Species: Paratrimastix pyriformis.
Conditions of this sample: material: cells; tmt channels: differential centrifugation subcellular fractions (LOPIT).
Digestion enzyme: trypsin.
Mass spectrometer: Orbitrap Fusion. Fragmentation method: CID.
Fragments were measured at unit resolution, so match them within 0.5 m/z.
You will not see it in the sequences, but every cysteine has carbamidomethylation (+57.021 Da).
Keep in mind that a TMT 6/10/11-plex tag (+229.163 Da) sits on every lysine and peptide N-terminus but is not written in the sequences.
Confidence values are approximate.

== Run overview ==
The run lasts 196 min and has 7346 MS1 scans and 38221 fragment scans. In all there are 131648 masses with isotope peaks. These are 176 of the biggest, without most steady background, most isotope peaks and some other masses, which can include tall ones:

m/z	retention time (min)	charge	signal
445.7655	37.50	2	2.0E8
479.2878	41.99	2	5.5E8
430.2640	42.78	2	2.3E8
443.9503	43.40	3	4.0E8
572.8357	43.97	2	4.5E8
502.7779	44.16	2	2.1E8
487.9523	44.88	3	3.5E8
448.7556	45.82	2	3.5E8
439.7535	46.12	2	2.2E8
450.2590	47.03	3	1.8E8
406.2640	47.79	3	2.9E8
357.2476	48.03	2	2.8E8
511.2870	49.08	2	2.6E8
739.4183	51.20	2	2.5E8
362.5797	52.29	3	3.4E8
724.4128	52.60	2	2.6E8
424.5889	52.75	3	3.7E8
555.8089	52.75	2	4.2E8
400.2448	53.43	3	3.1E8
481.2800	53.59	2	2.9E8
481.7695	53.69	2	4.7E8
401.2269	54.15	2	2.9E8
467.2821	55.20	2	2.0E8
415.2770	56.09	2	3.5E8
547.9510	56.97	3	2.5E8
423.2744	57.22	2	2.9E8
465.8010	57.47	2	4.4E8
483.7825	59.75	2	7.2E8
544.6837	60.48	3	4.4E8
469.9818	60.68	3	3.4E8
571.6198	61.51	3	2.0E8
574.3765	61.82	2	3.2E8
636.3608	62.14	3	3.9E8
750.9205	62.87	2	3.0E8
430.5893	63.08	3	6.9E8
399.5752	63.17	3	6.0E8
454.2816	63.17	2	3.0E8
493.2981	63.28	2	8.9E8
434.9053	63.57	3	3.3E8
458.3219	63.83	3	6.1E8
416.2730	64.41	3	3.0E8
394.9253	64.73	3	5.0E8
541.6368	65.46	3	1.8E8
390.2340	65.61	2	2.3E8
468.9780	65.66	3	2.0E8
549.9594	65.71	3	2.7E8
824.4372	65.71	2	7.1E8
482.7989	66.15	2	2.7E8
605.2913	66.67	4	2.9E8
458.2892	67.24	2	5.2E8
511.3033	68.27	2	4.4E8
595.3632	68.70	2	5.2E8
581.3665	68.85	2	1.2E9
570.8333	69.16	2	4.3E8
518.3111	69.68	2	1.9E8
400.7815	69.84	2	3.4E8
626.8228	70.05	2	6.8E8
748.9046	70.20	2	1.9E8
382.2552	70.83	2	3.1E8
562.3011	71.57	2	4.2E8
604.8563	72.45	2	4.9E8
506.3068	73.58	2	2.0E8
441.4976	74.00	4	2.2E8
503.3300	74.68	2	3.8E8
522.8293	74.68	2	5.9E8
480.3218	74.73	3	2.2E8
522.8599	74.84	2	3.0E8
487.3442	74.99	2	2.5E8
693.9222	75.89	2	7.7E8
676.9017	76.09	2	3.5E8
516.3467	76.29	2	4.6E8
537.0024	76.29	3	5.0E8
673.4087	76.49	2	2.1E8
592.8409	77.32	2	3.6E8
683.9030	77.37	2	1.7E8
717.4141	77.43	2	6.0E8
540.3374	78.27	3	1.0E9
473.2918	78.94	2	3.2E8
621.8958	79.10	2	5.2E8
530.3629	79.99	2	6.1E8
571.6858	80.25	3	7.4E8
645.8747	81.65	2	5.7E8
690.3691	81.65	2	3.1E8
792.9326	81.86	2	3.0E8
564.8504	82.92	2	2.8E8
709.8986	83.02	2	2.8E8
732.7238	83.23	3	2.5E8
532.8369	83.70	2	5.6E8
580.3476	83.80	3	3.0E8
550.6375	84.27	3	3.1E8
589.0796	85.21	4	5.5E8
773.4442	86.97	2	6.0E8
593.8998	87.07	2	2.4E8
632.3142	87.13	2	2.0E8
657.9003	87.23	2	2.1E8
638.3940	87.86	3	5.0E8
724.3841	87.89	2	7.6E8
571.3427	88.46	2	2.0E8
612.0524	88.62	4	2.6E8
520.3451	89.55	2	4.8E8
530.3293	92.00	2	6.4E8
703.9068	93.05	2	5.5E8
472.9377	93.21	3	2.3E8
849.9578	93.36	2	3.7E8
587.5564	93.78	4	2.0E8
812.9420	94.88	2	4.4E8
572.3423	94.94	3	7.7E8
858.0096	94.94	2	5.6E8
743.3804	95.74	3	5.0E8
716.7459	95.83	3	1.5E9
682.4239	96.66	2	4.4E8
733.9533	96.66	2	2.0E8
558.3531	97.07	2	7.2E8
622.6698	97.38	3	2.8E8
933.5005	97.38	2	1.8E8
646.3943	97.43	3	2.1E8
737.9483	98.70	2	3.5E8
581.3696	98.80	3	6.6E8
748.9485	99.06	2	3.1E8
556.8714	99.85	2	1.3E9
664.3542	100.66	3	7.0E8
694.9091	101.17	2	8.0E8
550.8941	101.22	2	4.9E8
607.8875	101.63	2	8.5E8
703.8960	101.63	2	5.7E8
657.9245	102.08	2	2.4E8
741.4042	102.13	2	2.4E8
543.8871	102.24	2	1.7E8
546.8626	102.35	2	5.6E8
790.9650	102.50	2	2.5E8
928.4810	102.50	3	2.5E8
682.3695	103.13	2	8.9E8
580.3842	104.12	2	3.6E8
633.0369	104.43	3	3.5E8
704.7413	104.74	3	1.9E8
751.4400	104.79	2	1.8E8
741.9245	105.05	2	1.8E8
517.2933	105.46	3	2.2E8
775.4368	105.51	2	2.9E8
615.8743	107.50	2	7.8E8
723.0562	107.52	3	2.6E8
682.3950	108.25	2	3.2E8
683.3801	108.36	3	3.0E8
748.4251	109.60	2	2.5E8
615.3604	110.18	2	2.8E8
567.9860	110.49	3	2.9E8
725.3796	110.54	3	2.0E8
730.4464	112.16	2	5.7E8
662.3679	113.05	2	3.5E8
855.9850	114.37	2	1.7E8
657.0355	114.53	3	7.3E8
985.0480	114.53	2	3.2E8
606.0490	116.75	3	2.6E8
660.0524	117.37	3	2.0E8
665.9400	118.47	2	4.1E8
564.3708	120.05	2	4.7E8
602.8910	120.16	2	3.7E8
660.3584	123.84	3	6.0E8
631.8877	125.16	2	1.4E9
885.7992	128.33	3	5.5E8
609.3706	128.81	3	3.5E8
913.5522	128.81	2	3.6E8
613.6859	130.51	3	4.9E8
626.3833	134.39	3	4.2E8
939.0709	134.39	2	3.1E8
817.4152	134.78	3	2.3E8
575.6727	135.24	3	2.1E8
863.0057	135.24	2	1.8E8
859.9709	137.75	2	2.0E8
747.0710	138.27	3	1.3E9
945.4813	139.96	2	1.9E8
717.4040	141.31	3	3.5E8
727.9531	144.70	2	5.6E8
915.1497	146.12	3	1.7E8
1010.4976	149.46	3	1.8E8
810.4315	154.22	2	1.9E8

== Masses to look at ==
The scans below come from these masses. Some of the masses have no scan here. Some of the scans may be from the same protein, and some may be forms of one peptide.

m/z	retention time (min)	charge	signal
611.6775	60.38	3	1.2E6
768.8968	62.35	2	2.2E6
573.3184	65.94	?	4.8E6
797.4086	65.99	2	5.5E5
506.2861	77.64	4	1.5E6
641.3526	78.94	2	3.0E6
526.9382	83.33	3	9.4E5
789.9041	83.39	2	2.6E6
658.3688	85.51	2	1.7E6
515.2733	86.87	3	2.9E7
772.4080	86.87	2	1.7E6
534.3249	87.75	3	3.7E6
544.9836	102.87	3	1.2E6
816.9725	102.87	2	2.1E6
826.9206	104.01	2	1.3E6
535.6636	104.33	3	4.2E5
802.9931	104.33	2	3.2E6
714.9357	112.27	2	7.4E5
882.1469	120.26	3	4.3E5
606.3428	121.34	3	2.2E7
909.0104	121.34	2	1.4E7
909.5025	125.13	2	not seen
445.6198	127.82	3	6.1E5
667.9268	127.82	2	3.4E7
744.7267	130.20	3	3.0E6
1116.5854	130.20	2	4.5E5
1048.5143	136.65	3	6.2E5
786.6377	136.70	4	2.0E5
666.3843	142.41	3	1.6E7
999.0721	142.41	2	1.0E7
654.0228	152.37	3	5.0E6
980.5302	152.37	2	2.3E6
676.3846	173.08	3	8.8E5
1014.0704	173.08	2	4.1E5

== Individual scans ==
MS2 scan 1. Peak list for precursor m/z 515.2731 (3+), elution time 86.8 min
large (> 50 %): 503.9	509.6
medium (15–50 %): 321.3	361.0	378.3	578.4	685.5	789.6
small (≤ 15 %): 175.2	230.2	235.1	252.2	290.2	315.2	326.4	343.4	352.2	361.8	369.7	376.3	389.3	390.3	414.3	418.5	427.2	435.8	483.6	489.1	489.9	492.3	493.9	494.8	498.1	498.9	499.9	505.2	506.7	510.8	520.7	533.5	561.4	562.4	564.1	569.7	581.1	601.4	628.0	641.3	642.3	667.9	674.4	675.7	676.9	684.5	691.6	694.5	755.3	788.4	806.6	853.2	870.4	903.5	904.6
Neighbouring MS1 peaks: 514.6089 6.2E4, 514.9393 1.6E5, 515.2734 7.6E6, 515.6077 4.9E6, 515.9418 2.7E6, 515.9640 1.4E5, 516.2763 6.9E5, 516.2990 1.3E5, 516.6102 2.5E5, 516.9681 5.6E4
Best candidate: IAFLDNHDVDR
Assignment confidence: 99%
Source protein: Glycosyl hydrolase family 13 catalytic domain-containing protein (PAPYR_4232, A0ABQ8UQ42)
Identified fragments:
y1	175.2
y3	389.3
y5	641.3
y5^2	321.3
y6	755.3
y6^2	378.3
y7	870.4
y7^2	435.8
b1	343.4
b2	414.3
b3	561.4
b4	674.4
b5	789.6
b6	903.5
b8^2	578.4
b9^2	628.0
b10^2	685.5
prec-H2O^3	509.6
y3 M+1	390.3
b3 M+1	562.4
y5 M+1	642.3
b6 M+1	904.6

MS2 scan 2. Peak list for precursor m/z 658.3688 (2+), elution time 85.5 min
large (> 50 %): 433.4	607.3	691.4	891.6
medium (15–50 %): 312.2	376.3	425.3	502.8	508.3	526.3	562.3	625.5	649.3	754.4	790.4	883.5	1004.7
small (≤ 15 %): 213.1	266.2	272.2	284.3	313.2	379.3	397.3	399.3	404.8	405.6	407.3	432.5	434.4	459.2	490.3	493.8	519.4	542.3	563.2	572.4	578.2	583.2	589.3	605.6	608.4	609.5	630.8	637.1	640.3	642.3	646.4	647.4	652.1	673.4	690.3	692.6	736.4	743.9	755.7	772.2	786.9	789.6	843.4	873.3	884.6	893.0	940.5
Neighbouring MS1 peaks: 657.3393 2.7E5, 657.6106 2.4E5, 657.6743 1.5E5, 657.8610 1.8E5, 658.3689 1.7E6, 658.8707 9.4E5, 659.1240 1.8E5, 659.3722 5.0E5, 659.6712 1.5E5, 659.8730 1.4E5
Best candidate: none found

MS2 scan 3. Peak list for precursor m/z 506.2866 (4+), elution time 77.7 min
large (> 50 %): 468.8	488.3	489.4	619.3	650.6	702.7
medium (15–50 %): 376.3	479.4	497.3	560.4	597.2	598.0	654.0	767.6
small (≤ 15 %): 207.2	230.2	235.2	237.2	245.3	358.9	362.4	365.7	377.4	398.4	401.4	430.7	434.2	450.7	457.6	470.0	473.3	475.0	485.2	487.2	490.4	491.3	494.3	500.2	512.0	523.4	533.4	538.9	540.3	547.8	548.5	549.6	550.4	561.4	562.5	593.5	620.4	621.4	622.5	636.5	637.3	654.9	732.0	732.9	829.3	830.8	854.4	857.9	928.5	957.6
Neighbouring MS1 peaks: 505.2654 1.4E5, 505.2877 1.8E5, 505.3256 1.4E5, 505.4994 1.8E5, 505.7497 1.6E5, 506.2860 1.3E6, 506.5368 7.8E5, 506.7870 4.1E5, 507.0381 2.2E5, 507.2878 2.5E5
Best candidate: EEMPIVHPHYAIK
Assignment confidence: 99%
Source protein: ornithine decarboxylase (PAPYR_3205, A0ABQ8UN30)
Identified fragments:
y1	376.3
y2	489.4
y3	560.4
y6	957.6
y6^2	479.4
y7^2	547.8
y8^2	597.2
y9^2	654.0
y10^2	702.7
y10^3	468.8
b2	488.3
b3	619.3
b4^2	358.9
b6	928.5
b7^2	533.4
b9^2	650.6
b10^2	732.0
b11^2	767.6
y1 M+1	377.4
y2 M+1	490.4
y3 M+1	561.4
b3 M+1	620.4

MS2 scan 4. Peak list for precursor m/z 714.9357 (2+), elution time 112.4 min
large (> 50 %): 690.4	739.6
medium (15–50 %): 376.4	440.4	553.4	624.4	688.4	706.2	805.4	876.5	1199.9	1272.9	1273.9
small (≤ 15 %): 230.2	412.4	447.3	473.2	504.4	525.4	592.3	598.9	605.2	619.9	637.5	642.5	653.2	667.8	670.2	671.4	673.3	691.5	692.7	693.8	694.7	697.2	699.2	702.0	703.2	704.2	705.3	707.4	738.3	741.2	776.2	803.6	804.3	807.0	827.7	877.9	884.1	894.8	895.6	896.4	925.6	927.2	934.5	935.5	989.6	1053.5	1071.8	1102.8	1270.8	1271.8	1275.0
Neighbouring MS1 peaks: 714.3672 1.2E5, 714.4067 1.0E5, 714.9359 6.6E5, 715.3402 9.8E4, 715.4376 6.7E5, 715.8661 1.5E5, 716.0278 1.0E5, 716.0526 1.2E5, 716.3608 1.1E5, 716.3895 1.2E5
Best candidate: PLLADWQK
Assignment confidence: 99%
Source protein: ornithine decarboxylase (PAPYR_3205, A0ABQ8UN30)
Identified fragments:
y1	376.4
y2	504.4
y3	690.4
y4	805.4
y5	876.5
y6	989.6
b2	440.4
b3	553.4
b4	624.4
b5	739.6
b6	925.6
b7	1053.5
y3-NH3	673.3
a2	412.4
a3	525.4
prec-H2O^2	706.2
y3 M+1	691.5

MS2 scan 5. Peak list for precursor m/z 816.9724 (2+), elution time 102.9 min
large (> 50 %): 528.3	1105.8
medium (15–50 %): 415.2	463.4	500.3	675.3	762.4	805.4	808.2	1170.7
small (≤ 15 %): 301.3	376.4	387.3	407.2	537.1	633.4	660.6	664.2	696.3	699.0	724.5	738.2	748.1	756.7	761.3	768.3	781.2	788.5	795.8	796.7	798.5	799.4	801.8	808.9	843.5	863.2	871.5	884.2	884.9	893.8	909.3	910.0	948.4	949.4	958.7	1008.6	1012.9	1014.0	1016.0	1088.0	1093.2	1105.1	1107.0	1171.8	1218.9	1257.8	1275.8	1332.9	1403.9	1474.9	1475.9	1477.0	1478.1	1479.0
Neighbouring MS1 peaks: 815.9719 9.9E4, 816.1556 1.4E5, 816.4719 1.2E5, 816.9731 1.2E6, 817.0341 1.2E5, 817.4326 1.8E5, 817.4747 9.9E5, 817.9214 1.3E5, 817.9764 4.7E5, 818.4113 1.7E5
Best candidate: ANIPVFSPDSK
Assignment confidence: 99%
Source protein: Dipeptidyl-peptidase 4 (PAPYR_119, A0ABQ8UZB7)
Identified fragments:
y1	376.4
y2	463.4
y4	675.3
y5	762.4
y6	909.3
y7	1008.6
y8	1105.8
y9	1218.9
y10	1332.9
b1	301.3
b2	415.2
b3	528.3
b5	724.5
b6	871.5
b7	958.7
b9	1170.7
b10	1257.8
a2	387.3
a3	500.3
prec-H2O^2	808.2
b9 M+1	1171.8

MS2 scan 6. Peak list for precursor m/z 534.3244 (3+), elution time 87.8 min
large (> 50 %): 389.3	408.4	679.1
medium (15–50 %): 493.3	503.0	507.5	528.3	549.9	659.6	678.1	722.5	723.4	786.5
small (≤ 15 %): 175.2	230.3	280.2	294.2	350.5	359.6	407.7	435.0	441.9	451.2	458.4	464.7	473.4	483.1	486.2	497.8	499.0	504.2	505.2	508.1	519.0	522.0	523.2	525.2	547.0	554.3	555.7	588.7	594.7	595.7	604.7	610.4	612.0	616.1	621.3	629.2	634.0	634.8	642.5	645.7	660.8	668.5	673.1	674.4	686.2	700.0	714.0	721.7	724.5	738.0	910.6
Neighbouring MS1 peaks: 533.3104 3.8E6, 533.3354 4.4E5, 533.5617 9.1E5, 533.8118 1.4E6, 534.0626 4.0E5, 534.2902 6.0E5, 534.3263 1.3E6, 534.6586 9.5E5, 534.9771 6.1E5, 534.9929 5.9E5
Best candidate: KLDLGLPACR
Assignment confidence: 99%
Source protein: Glycosyl hydrolase family 13 catalytic domain-containing protein (PAPYR_4232, A0ABQ8UQ42)
Identified fragments:
y4	503.0
y5	616.1
y6	673.1
y7	786.5
y8^2	451.2
y9^2	507.5
b3^2	408.4
b4^2	464.7
b5^2	493.3
b6^2	549.9
b8^2	634.0
b9^2	714.0
prec-H2O^3	528.3

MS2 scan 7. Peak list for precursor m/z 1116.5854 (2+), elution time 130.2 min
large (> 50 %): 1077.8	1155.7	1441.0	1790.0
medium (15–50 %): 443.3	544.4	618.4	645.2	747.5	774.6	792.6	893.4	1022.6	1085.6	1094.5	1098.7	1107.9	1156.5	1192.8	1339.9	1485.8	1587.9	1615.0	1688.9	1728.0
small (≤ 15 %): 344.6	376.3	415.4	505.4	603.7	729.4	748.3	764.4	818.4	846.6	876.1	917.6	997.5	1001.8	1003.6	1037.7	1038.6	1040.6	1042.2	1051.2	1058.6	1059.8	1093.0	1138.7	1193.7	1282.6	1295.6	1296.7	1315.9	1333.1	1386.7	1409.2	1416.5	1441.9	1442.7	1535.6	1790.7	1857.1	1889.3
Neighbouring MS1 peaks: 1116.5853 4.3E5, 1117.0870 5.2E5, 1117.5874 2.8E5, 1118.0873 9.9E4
Best candidate: NVTTFTFDCAVELEK
Assignment confidence: 99%
Source protein: ornithine decarboxylase (PAPYR_3205, A0ABQ8UN30)
Identified fragments:
y1	376.3
y2	505.4
y3	618.4
y4	747.5
y5	846.6
y6	917.6
y7	1077.8
y8	1192.8
y9	1339.9
y10	1441.0
y11	1587.9
y12	1688.9
y13	1790.0
b1	344.6
b2	443.3
b3	544.4
b5	792.6
b6	893.4
b7	1040.6
b8	1155.7
b9	1315.9
b10	1386.7
b11	1485.8
b12	1615.0
b13	1728.0
b14	1857.1
y4-H2O	729.4
y7-H2O	1059.8
b5-H2O	774.6
b7-H2O	1022.6
b8-NH3	1138.7
a2	415.4
prec-H2O^2	1107.9
y4 M+1	748.3
y8 M+1	1193.7
y10 M+1	1441.9

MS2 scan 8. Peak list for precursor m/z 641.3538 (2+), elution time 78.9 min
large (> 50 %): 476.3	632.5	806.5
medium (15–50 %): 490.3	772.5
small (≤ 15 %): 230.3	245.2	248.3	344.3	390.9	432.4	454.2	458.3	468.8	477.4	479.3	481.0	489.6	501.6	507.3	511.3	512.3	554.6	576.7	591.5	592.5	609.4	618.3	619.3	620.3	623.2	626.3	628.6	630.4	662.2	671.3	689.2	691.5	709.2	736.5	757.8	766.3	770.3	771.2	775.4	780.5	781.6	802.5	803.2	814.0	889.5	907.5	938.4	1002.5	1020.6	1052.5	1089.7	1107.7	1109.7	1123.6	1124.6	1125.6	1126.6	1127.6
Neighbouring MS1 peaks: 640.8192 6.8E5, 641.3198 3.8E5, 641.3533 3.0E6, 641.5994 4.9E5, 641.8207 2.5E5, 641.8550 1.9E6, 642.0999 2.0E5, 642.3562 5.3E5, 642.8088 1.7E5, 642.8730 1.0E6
Best candidate: NYLADTISR
Assignment confidence: 99%
Source protein: Glycosyl hydrolase family 13 catalytic domain-containing protein (PAPYR_4232, A0ABQ8UQ42)
Identified fragments:
y4	476.3
y6	662.2
y7	775.4
y8	938.4
b1	344.3
b2	507.3
b3	620.3
b4	691.5
b5	806.5
b6	907.5
b7	1020.6
b8	1107.7
y2-NH3	245.2
y4-H2O	458.3
b2-NH3	490.3
b6-H2O	889.5
a2	479.3
a3	592.5
prec-H2O^2	632.5
y4 M+1	477.4

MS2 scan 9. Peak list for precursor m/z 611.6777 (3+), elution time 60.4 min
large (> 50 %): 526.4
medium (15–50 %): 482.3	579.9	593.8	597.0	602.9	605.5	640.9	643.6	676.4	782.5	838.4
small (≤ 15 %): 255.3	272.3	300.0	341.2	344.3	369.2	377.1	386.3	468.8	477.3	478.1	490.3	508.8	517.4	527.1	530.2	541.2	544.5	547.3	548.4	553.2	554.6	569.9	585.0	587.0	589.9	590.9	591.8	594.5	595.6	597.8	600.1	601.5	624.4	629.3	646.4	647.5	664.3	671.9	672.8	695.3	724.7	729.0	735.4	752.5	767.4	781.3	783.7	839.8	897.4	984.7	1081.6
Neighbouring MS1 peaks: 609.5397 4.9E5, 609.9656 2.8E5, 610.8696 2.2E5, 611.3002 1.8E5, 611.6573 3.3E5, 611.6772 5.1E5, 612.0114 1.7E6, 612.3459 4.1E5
Best candidate: RPPTAPSDSAAAPLPR
Assignment confidence: 99%
Source protein: PH domain-containing protein (PAPYR_2006, A0ABQ8USC6)
Identified fragments:
y2	272.3
y4	482.3
y5	553.2
y6	624.4
y8	782.5
y9	897.4
y11	1081.6
b1	386.3
b4^2	341.2
b5	752.5
b7^2	468.8
b8^2	526.4
b9^2	569.9
b10^2	605.5
b11^2	640.9
b14^2	781.3
b5-NH3	735.4
y15^2 or b13^2	724.7

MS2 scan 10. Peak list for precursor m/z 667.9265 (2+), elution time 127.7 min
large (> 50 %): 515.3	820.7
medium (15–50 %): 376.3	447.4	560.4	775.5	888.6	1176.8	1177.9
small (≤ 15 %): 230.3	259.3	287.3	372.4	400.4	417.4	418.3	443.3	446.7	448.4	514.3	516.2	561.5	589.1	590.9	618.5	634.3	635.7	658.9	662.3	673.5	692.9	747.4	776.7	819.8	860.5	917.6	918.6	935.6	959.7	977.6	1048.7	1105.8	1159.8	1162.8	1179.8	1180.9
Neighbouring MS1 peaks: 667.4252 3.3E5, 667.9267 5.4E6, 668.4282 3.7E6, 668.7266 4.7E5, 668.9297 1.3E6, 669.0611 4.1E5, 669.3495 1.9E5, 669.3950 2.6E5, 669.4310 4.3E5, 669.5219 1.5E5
Best candidate: GLDFILAK
Assignment confidence: 99%
Source protein: Dipeptidyl-peptidase 4 (PAPYR_119, A0ABQ8UZB7)
Identified fragments:
y1	376.3
y2	447.4
y3	560.4
y4	673.5
y5	820.7
y6	935.6
y7	1048.7
b1	287.3
b2	400.4
b3	515.3
b4	662.3
b5	775.5
b6	888.6
b7	959.7
a2	372.4
a4	634.3
a5	747.4
prec-H2O^2	658.9
y2 M+1	448.4
b3 M+1	516.2
y3 M+1	561.5

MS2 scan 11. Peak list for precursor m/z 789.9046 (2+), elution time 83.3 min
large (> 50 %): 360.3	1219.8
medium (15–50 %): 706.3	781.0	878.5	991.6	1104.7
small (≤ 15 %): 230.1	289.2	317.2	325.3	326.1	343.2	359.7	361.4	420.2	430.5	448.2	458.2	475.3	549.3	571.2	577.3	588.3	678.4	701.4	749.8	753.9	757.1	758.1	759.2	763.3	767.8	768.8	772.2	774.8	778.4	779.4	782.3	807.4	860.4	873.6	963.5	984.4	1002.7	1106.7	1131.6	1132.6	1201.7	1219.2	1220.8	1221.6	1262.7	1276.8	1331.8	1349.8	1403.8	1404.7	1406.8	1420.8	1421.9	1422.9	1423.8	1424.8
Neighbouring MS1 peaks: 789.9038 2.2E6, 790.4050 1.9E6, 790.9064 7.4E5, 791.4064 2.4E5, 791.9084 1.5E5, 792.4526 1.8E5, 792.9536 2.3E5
Best candidate: SMEETAILN(+0.98)GQR
Assignment confidence: 99%
Source protein: Dipeptidyl-peptidase 4 (PAPYR_119, A0ABQ8UZB7)
Identified fragments:
y3	360.3
y4	475.3
y5	588.3
y6	701.4
y7	772.2
y8	873.6
y9	1002.7
y10	1131.6
y11	1262.7
b1	317.2
b2	448.2
b3	577.3
b4	706.3
b5	807.4
b6	878.5
b7	991.6
b8	1104.7
b9	1219.8
b10	1276.8
b11	1404.7
y3-NH3	343.2
y4-NH3	458.2
y5-NH3	571.2
b6-H2O	860.4
b9-H2O	1201.7
a3	549.3
a4	678.4
a7	963.5
prec-H2O^2	781.0
y3 M+1	361.4
y10 M+1	1132.6
b9 M+1	1220.8

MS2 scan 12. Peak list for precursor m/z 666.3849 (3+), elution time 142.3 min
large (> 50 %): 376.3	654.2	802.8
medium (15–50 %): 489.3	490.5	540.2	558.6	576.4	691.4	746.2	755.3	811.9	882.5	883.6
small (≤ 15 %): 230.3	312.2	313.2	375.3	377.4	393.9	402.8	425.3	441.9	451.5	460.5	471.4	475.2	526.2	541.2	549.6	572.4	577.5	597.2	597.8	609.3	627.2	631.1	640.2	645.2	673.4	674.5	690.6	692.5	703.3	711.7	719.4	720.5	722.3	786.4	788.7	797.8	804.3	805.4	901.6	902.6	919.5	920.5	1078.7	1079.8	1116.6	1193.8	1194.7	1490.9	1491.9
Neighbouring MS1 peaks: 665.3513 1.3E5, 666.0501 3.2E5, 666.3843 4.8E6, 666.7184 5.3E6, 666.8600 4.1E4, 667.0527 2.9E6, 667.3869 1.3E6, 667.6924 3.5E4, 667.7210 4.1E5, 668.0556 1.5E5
Best candidate: QLTFYPVDIDSLK
Assignment confidence: 99%
Source protein: Dipeptidyl-peptidase 4 (PAPYR_119, A0ABQ8UZB7)
Identified fragments:
y1	376.3
y2	489.3
y3	576.4
y4	691.4
y6	919.5
y6^2	460.5
y8^2	558.6
y9^2	640.2
b3	572.4
b4	719.4
b5	882.5
b7	1078.7
b7^2	540.2
b8	1193.8
b8^2	597.2
b9^2	654.2
b10^2	711.7
b11^2	755.3
b12^2	811.9
y4-H2O	673.4
y6-H2O	901.6
y8-H2O^2	549.6
b12-H2O^2	802.8
y1 M+1	377.4
y3 M+1	577.5
y4-H2O M+1	674.5
y4 M+1	692.5
b4 M+1	720.5
b5 M+1	883.6
y6-H2O M+1	902.6
y6 M+1	920.5

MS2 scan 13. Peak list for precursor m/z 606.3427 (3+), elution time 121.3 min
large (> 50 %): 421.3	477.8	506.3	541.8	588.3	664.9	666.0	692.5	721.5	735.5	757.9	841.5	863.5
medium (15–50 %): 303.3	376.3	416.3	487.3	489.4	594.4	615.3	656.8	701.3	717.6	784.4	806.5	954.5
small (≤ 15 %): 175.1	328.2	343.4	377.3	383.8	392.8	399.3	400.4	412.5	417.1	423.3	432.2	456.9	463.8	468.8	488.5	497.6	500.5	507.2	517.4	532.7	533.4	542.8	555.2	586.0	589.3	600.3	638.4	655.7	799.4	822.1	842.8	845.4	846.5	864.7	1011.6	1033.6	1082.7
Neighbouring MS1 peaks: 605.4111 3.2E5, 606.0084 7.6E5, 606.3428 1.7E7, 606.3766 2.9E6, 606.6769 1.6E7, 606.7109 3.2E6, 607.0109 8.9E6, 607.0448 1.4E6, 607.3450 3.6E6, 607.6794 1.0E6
Best candidate: IPDTQGIGAFTALQR
Assignment confidence: 99%
Source protein: Dipeptidyl-peptidase 4 (PAPYR_119, A0ABQ8UZB7)
Identified fragments:
y1	175.1
y2	303.3
y3	416.3
y4	487.3
y5	588.3
y6	735.5
y7	806.5
y8	863.5
y8^2	432.2
y10	1033.6
y10^2	517.4
b1	343.4
b5	784.4
b5^2	392.8
b6	841.5
b7	954.5
b7^2	477.8
b8	1011.6
b8^2	506.3
b9	1082.7
b9^2	541.8
b10^2	615.3
b11^2	666.0
b12^2	701.3
b13^2	757.9
b14^2	822.1
y3-NH3	399.3
b4-H2O	638.4
b7-H2O^2	468.8
b8-H2O^2	497.6
b9-H2O^2	532.7
b11-H2O^2	656.8
b12-H2O^2	692.5
y3 M+1	417.1
y5 M+1	589.3

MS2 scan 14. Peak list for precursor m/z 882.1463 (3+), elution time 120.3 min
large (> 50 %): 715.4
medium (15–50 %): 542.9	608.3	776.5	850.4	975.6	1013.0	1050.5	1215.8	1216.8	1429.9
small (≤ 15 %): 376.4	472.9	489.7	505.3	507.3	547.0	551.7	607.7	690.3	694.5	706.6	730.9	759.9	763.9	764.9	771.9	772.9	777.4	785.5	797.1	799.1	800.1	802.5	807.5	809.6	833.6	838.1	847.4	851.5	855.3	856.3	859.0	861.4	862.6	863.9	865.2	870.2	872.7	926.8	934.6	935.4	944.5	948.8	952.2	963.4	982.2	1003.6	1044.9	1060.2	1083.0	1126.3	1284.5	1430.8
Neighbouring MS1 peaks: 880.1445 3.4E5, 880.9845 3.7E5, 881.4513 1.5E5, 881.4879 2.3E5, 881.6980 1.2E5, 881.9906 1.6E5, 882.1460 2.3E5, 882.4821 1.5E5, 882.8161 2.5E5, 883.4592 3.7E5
Best candidate: AGAFTVPASALPPAGGEESSLEK
Assignment confidence: 90%
Source protein: Uncharacterized protein (PAPYR_6739, A0ABQ8UEJ3)
Identified fragments:
y1	376.4
y2	505.3
y7	1050.5
y12	1429.9
y12^2	715.4
y13^2	771.9
y14^2	807.5
b6	776.5
b8	944.5
b11	1215.8
b11^2	608.3
y12-H2O^2	706.6
y18-H2O^2	975.6
b6 M+1	777.4
b11 M+1	1216.8
y12 M+1	1430.8

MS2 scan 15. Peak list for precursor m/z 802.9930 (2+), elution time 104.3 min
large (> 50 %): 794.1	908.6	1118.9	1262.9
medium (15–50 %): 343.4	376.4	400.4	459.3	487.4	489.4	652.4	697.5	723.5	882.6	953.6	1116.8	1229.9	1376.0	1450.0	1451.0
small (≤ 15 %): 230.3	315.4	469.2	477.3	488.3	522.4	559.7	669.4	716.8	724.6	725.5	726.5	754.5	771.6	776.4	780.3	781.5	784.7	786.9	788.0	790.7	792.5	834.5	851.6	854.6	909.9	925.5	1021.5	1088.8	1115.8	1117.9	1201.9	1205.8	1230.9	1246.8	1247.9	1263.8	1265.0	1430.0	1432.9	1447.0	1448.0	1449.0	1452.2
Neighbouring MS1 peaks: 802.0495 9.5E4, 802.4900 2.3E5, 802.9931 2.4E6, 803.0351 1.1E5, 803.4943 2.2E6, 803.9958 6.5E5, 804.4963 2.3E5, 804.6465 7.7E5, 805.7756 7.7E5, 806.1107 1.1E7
Best candidate: IGSPIGQAYLK
Assignment confidence: 99%
Source protein: RNA-splicing ligase RtcB homolog (PAPYR_5177, A0ABQ8UI47)
Identified fragments:
y1	376.4
y2	489.4
y3	652.4
y4	723.5
y5	851.6
y6	908.6
y8	1118.9
y9	1205.8
y10	1262.9
b1	343.4
b2	400.4
b3	487.4
b5	697.5
b6	754.5
b7	882.6
b8	953.6
b9	1116.8
b10	1229.9
a1	315.4
a3	459.3
a7	854.6
a9	1088.8
prec-H2O^2	794.1
b3 M+1	488.3
y4 M+1	724.6
b9 M+1	1117.9
b10 M+1	1230.9
y10 M+1	1263.8

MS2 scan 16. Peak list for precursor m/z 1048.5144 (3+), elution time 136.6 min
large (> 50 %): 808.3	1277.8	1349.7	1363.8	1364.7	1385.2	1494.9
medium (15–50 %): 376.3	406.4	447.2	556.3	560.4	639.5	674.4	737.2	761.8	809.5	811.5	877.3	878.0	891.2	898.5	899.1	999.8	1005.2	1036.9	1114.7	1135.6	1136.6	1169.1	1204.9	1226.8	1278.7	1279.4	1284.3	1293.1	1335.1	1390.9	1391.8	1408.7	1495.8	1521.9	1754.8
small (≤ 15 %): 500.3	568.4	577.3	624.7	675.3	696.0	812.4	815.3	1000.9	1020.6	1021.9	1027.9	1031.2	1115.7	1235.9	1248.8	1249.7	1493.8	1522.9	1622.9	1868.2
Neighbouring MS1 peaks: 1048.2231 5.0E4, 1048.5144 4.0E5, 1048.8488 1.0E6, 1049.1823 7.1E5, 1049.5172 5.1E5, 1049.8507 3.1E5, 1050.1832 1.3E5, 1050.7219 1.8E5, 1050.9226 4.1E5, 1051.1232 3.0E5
Best candidate: VFTCAPDDLDMQMIYDTSHNIAK
Assignment confidence: 99%
Source protein: RNA-splicing ligase RtcB homolog (PAPYR_5177, A0ABQ8UI47)
Identified fragments:
y1	376.3
y2	447.2
y3	560.4
y4	674.4
y5	811.5
y5^2	406.4
y6	898.5
y7	999.8
y7^2	500.3
y8	1114.7
y9	1277.8
y9^2	639.5
y10	1390.9
y10^2	696.0
y11	1521.9
y11^2	761.8
y13^2	891.2
y15^2	1005.2
y18^2	1169.1
y20^2	1284.3
b3	577.3
b4	737.2
b5	808.3
b7	1020.6
b8	1135.6
b8^2	568.4
b9	1248.8
b10	1363.8
b11	1494.9
b12	1622.9
b19^2	1235.9
b19-H2O^2	1226.8
y4 M+1	675.3
b5 M+1	809.5
y5 M+1	812.4
y7 M+1	1000.9
y8 M+1	1115.7
b8 M+1	1136.6
y9 M+1	1278.7
b10 M+1	1364.7
y10 M+1	1391.8
b11 M+1	1495.8
y11 M+1	1522.9

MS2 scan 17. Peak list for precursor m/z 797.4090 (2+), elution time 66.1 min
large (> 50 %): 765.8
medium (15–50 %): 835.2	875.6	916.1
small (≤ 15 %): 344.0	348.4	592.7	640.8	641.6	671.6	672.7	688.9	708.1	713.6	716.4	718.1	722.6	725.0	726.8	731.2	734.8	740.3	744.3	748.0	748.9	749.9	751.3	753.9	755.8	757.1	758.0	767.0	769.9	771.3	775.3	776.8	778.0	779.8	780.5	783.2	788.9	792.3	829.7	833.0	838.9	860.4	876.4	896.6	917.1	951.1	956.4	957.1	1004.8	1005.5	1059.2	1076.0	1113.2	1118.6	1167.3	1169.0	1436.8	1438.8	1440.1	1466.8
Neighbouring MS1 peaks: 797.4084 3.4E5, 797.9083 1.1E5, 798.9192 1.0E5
Best candidate: SM(+15.99)EETAILNGQR
Assignment confidence: 60%
Source protein: Dipeptidyl-peptidase 4 (PAPYR_119, A0ABQ8UZB7), if the peptide is right
Identified fragments: none

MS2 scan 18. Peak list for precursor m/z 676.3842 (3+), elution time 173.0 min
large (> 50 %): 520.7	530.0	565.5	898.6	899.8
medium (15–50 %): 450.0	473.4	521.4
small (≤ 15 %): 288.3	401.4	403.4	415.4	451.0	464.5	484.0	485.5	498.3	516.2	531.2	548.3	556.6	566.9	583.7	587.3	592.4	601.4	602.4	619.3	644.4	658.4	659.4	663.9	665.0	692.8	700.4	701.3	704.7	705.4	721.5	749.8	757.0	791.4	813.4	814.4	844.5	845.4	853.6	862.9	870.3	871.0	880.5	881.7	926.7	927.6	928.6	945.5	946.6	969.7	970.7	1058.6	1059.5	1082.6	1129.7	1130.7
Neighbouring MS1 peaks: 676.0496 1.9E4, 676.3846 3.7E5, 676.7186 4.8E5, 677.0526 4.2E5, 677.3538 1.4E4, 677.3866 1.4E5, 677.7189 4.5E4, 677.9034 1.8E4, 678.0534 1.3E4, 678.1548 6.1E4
Best candidate: EDALWTLAPTVAELIR
Assignment confidence: 99%
Source protein: Glycosyl hydrolase family 13 catalytic domain-containing protein (PAPYR_4232, A0ABQ8UQ42)
Identified fragments:
y2	288.3
y3	401.4
y5	601.4
y8	898.6
y8^2	450.0
y9	969.7
y9^2	485.5
y11^2	592.4
b4	658.4
b5	844.5
b6	945.5
b6^2	473.4
b7	1058.6
b7^2	530.0
b8	1129.7
b8^2	565.5
y5 M+1	602.4
b4 M+1	659.4
b5 M+1	845.4
y8 M+1	899.8
b8 M+1	1130.7

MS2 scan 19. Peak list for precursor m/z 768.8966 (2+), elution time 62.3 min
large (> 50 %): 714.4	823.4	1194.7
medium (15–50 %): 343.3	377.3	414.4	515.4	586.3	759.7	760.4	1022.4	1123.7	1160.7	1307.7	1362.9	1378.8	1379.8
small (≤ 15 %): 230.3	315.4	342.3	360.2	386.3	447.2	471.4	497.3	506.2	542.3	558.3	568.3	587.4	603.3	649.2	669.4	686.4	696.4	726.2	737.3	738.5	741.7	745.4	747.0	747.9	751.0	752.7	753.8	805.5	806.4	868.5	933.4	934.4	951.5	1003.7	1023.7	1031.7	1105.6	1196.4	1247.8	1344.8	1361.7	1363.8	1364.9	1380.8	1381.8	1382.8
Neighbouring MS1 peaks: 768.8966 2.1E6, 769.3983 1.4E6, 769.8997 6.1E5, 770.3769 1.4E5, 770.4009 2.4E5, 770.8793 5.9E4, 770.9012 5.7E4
Best candidate: LATAQPGYESDR
Assignment confidence: 99%
Source protein: Dipeptidyl-peptidase 4 (PAPYR_119, A0ABQ8UZB7)
Identified fragments:
y3	377.3
y4	506.2
y5	669.4
y6	726.2
y7	823.4
y8	951.5
y9	1022.4
y10	1123.7
y11	1194.7
b1	343.3
b2	414.4
b3	515.4
b4	586.3
b5	714.4
b7	868.5
b8	1031.7
b9	1160.7
b10	1247.8
b11	1362.9
y3-NH3	360.2
y7-H2O	805.5
y7-NH3	806.4
y8-NH3	934.4
y10-H2O	1105.6
b3-H2O	497.3
b4-H2O	568.3
b5-H2O	696.4
b11-H2O	1344.8
a1	315.4
a2	386.3
a8	1003.7
prec-H2O^2	759.7
b4 M+1	587.4
b11 M+1	1363.8

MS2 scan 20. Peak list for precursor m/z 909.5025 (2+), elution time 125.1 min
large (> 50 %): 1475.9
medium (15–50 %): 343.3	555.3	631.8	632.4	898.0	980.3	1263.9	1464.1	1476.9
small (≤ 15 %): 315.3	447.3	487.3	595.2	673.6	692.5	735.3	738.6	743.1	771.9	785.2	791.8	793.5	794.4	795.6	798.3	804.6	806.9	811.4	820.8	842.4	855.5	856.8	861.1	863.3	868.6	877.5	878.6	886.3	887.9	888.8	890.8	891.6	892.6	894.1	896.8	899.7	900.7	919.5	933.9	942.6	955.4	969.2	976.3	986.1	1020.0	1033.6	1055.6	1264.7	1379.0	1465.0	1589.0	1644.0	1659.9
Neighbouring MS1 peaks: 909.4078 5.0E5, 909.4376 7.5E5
Against scan 13, the neutral mass is about 0.98 Da heavier. Shared peaks include scan 13's b1, y4, y6, y8 and y10.
Best candidate: IPDTQ(+0.98)GIGAFTALQR
Assignment confidence: 98%
Source protein: Dipeptidyl-peptidase 4 (PAPYR_119, A0ABQ8UZB7)
Identified fragments:
y4	487.3
y6	735.3
y8	863.3
y10	1033.6
y12	1263.9
y12^2	632.4
y14	1475.9
y14^2	738.6
b1	343.3
b3	555.3
b6	842.4
b7	955.4
b14	1644.0
a1	315.3
a9	1055.6
prec-H2O^2	900.7
y12 M+1	1264.7
y14 M+1	1476.9

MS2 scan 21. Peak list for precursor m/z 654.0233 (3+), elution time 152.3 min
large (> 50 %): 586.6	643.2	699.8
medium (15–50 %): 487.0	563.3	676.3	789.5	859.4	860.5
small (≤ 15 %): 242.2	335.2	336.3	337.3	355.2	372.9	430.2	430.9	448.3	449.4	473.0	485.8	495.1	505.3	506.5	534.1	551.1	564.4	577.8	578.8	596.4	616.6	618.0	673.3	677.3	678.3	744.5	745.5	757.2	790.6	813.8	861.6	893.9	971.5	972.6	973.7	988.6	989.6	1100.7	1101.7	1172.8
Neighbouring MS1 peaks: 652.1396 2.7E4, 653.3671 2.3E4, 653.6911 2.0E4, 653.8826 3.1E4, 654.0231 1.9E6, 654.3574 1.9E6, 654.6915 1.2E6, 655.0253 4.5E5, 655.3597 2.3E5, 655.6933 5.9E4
Best candidate: FGAPAADIQALIDICR
Assignment confidence: 99%
Source protein: ornithine decarboxylase (PAPYR_3205, A0ABQ8UN30)
Identified fragments:
y2	335.2
y3	448.3
y4	563.3
y5	676.3
y6	789.5
y7	860.5
y7^2	430.9
y8	988.6
b3	505.3
b5	673.3
b6	744.5
b7	859.4
b8	972.6
b8^2	487.0
b9	1100.7
b10^2	586.6
b11^2	643.2
b12^2	699.8
b13^2	757.2
b14^2	813.8
b15^2	893.9
y8-H2O^2	485.8
b9^2 or y9^2	551.1
y3 M+1	449.4
b3 M+1	506.5
y4 M+1	564.4
y5 M+1	677.3
b6 M+1	745.5
y6 M+1	790.6
y7 M+1	861.6
b8 M+1	973.7

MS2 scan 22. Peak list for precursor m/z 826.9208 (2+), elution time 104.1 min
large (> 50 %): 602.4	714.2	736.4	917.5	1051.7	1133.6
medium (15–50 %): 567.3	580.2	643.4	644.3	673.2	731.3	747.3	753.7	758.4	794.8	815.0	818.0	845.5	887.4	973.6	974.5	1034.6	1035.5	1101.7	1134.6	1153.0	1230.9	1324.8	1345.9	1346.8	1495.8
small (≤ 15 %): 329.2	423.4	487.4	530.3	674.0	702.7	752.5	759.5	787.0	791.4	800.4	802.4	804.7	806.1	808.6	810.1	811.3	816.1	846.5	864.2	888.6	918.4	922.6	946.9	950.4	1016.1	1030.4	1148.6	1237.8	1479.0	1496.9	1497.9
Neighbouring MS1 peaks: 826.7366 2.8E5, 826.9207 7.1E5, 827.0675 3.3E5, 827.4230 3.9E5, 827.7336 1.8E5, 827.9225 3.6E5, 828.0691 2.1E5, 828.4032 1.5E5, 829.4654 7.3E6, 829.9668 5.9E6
Best candidate: VSADEADLAEFTR
Assignment confidence: 99%
Source protein: Kinesin-related protein 10 (PAPYR_2782, A0ABQ8US77)
Identified fragments:
y3	423.4
y6	736.4
y8	922.6
y9	1051.7
y11	1237.8
y12	1324.8
b1	329.2
b3	487.4
b4	602.4
b5	731.3
b6	802.4
b7	917.5
b9	1101.7
b12	1479.0
y9-NH3	1034.6
y10-H2O	1148.6
prec-H2O^2	818.0
b7 M+1	918.4
y9-NH3 M+1	1035.5

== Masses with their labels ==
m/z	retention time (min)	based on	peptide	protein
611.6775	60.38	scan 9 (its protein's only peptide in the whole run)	RPPTAPSDSAAAPLPR	PH domain-containing protein (A0ABQ8USC6) (rests on one peptide)
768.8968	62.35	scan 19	LATAQPGYESDR	Dipeptidyl-peptidase 4 (A0ABQ8UZB7)
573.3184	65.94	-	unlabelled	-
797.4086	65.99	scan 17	SM(+15.99)EETAILNGQR (uncertain)	Dipeptidyl-peptidase 4 (A0ABQ8UZB7), if the peptide is right
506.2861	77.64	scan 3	EEMPIVHPHYAIK	ornithine decarboxylase (A0ABQ8UN30)
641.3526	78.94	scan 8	NYLADTISR	Glycosyl hydrolase family 13 catalytic domain-containing protein (A0ABQ8UQ42)
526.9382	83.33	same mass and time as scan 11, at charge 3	SMEETAILN(+0.98)GQR	Dipeptidyl-peptidase 4 (A0ABQ8UZB7)
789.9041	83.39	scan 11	SMEETAILN(+0.98)GQR	Dipeptidyl-peptidase 4 (A0ABQ8UZB7)
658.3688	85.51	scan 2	unlabelled	-
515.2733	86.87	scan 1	IAFLDNHDVDR	Glycosyl hydrolase family 13 catalytic domain-containing protein (A0ABQ8UQ42)
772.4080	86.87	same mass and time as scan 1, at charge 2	IAFLDNHDVDR	Glycosyl hydrolase family 13 catalytic domain-containing protein (A0ABQ8UQ42)
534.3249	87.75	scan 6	KLDLGLPACR	Glycosyl hydrolase family 13 catalytic domain-containing protein (A0ABQ8UQ42)
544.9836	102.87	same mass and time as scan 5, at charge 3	ANIPVFSPDSK	Dipeptidyl-peptidase 4 (A0ABQ8UZB7)
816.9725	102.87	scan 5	ANIPVFSPDSK	Dipeptidyl-peptidase 4 (A0ABQ8UZB7)
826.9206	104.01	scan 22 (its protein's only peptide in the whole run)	VSADEADLAEFTR	Kinesin-related protein 10 (A0ABQ8US77) (rests on one peptide)
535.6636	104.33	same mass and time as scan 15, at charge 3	IGSPIGQAYLK	RNA-splicing ligase RtcB homolog (A0ABQ8UI47)
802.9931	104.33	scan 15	IGSPIGQAYLK	RNA-splicing ligase RtcB homolog (A0ABQ8UI47)
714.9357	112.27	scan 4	PLLADWQK	ornithine decarboxylase (A0ABQ8UN30)
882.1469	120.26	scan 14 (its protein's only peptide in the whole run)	AGAFTVPASALPPAGGEESSLEK	Uncharacterized protein (A0ABQ8UEJ3) (rests on one peptide)
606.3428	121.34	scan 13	IPDTQGIGAFTALQR	Dipeptidyl-peptidase 4 (A0ABQ8UZB7)
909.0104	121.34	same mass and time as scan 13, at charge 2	IPDTQGIGAFTALQR	Dipeptidyl-peptidase 4 (A0ABQ8UZB7)
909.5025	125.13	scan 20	IPDTQ(+0.98)GIGAFTALQR	Dipeptidyl-peptidase 4 (A0ABQ8UZB7)
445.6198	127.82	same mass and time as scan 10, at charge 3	GLDFILAK	Dipeptidyl-peptidase 4 (A0ABQ8UZB7)
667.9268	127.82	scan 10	GLDFILAK	Dipeptidyl-peptidase 4 (A0ABQ8UZB7)
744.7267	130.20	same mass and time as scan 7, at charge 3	NVTTFTFDCAVELEK	ornithine decarboxylase (A0ABQ8UN30)
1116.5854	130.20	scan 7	NVTTFTFDCAVELEK	ornithine decarboxylase (A0ABQ8UN30)
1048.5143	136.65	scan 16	VFTCAPDDLDMQMIYDTSHNIAK	RNA-splicing ligase RtcB homolog (A0ABQ8UI47)
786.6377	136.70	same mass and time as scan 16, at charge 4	VFTCAPDDLDMQMIYDTSHNIAK	RNA-splicing ligase RtcB homolog (A0ABQ8UI47)
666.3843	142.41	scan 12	QLTFYPVDIDSLK	Dipeptidyl-peptidase 4 (A0ABQ8UZB7)
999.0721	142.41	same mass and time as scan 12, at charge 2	QLTFYPVDIDSLK	Dipeptidyl-peptidase 4 (A0ABQ8UZB7)
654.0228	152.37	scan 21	FGAPAADIQALIDICR	ornithine decarboxylase (A0ABQ8UN30)
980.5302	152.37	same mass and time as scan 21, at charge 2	FGAPAADIQALIDICR	ornithine decarboxylase (A0ABQ8UN30)
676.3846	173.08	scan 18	EDALWTLAPTVAELIR	Glycosyl hydrolase family 13 catalytic domain-containing protein (A0ABQ8UQ42)
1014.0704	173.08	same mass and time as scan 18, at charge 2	EDALWTLAPTVAELIR	Glycosyl hydrolase family 13 catalytic domain-containing protein (A0ABQ8UQ42)

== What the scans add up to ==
- Scans 1, 6, 8 and 18: 4 peptides of Glycosyl hydrolase family 13 catalytic domain-containing protein (PAPYR_4232, A0ABQ8UQ42). These scans cover residues 180-198, 249-264 and 330-340 of its 471 residues.
- Scans 3, 4, 7 and 21: 4 peptides of ornithine decarboxylase (PAPYR_3205, A0ABQ8UN30). These scans cover residues 59-71, 129-143, 173-188 and 301-308 of its 455 residues.
- Scans 5, 10, 11, 12, 13, 19 and 20: 6 peptides of Dipeptidyl-peptidase 4 (PAPYR_119, A0ABQ8UZB7). These scans cover residues 119-131, 150-161, 287-297, 302-313, 551-558 and 656-670 of its 741 residues. Scan 17 may belong here too.
- Scans 15 and 16: 2 peptides of RNA-splicing ligase RtcB homolog (PAPYR_5177, A0ABQ8UI47). These scans cover residues 402-412 and 439-461 of its 609 residues.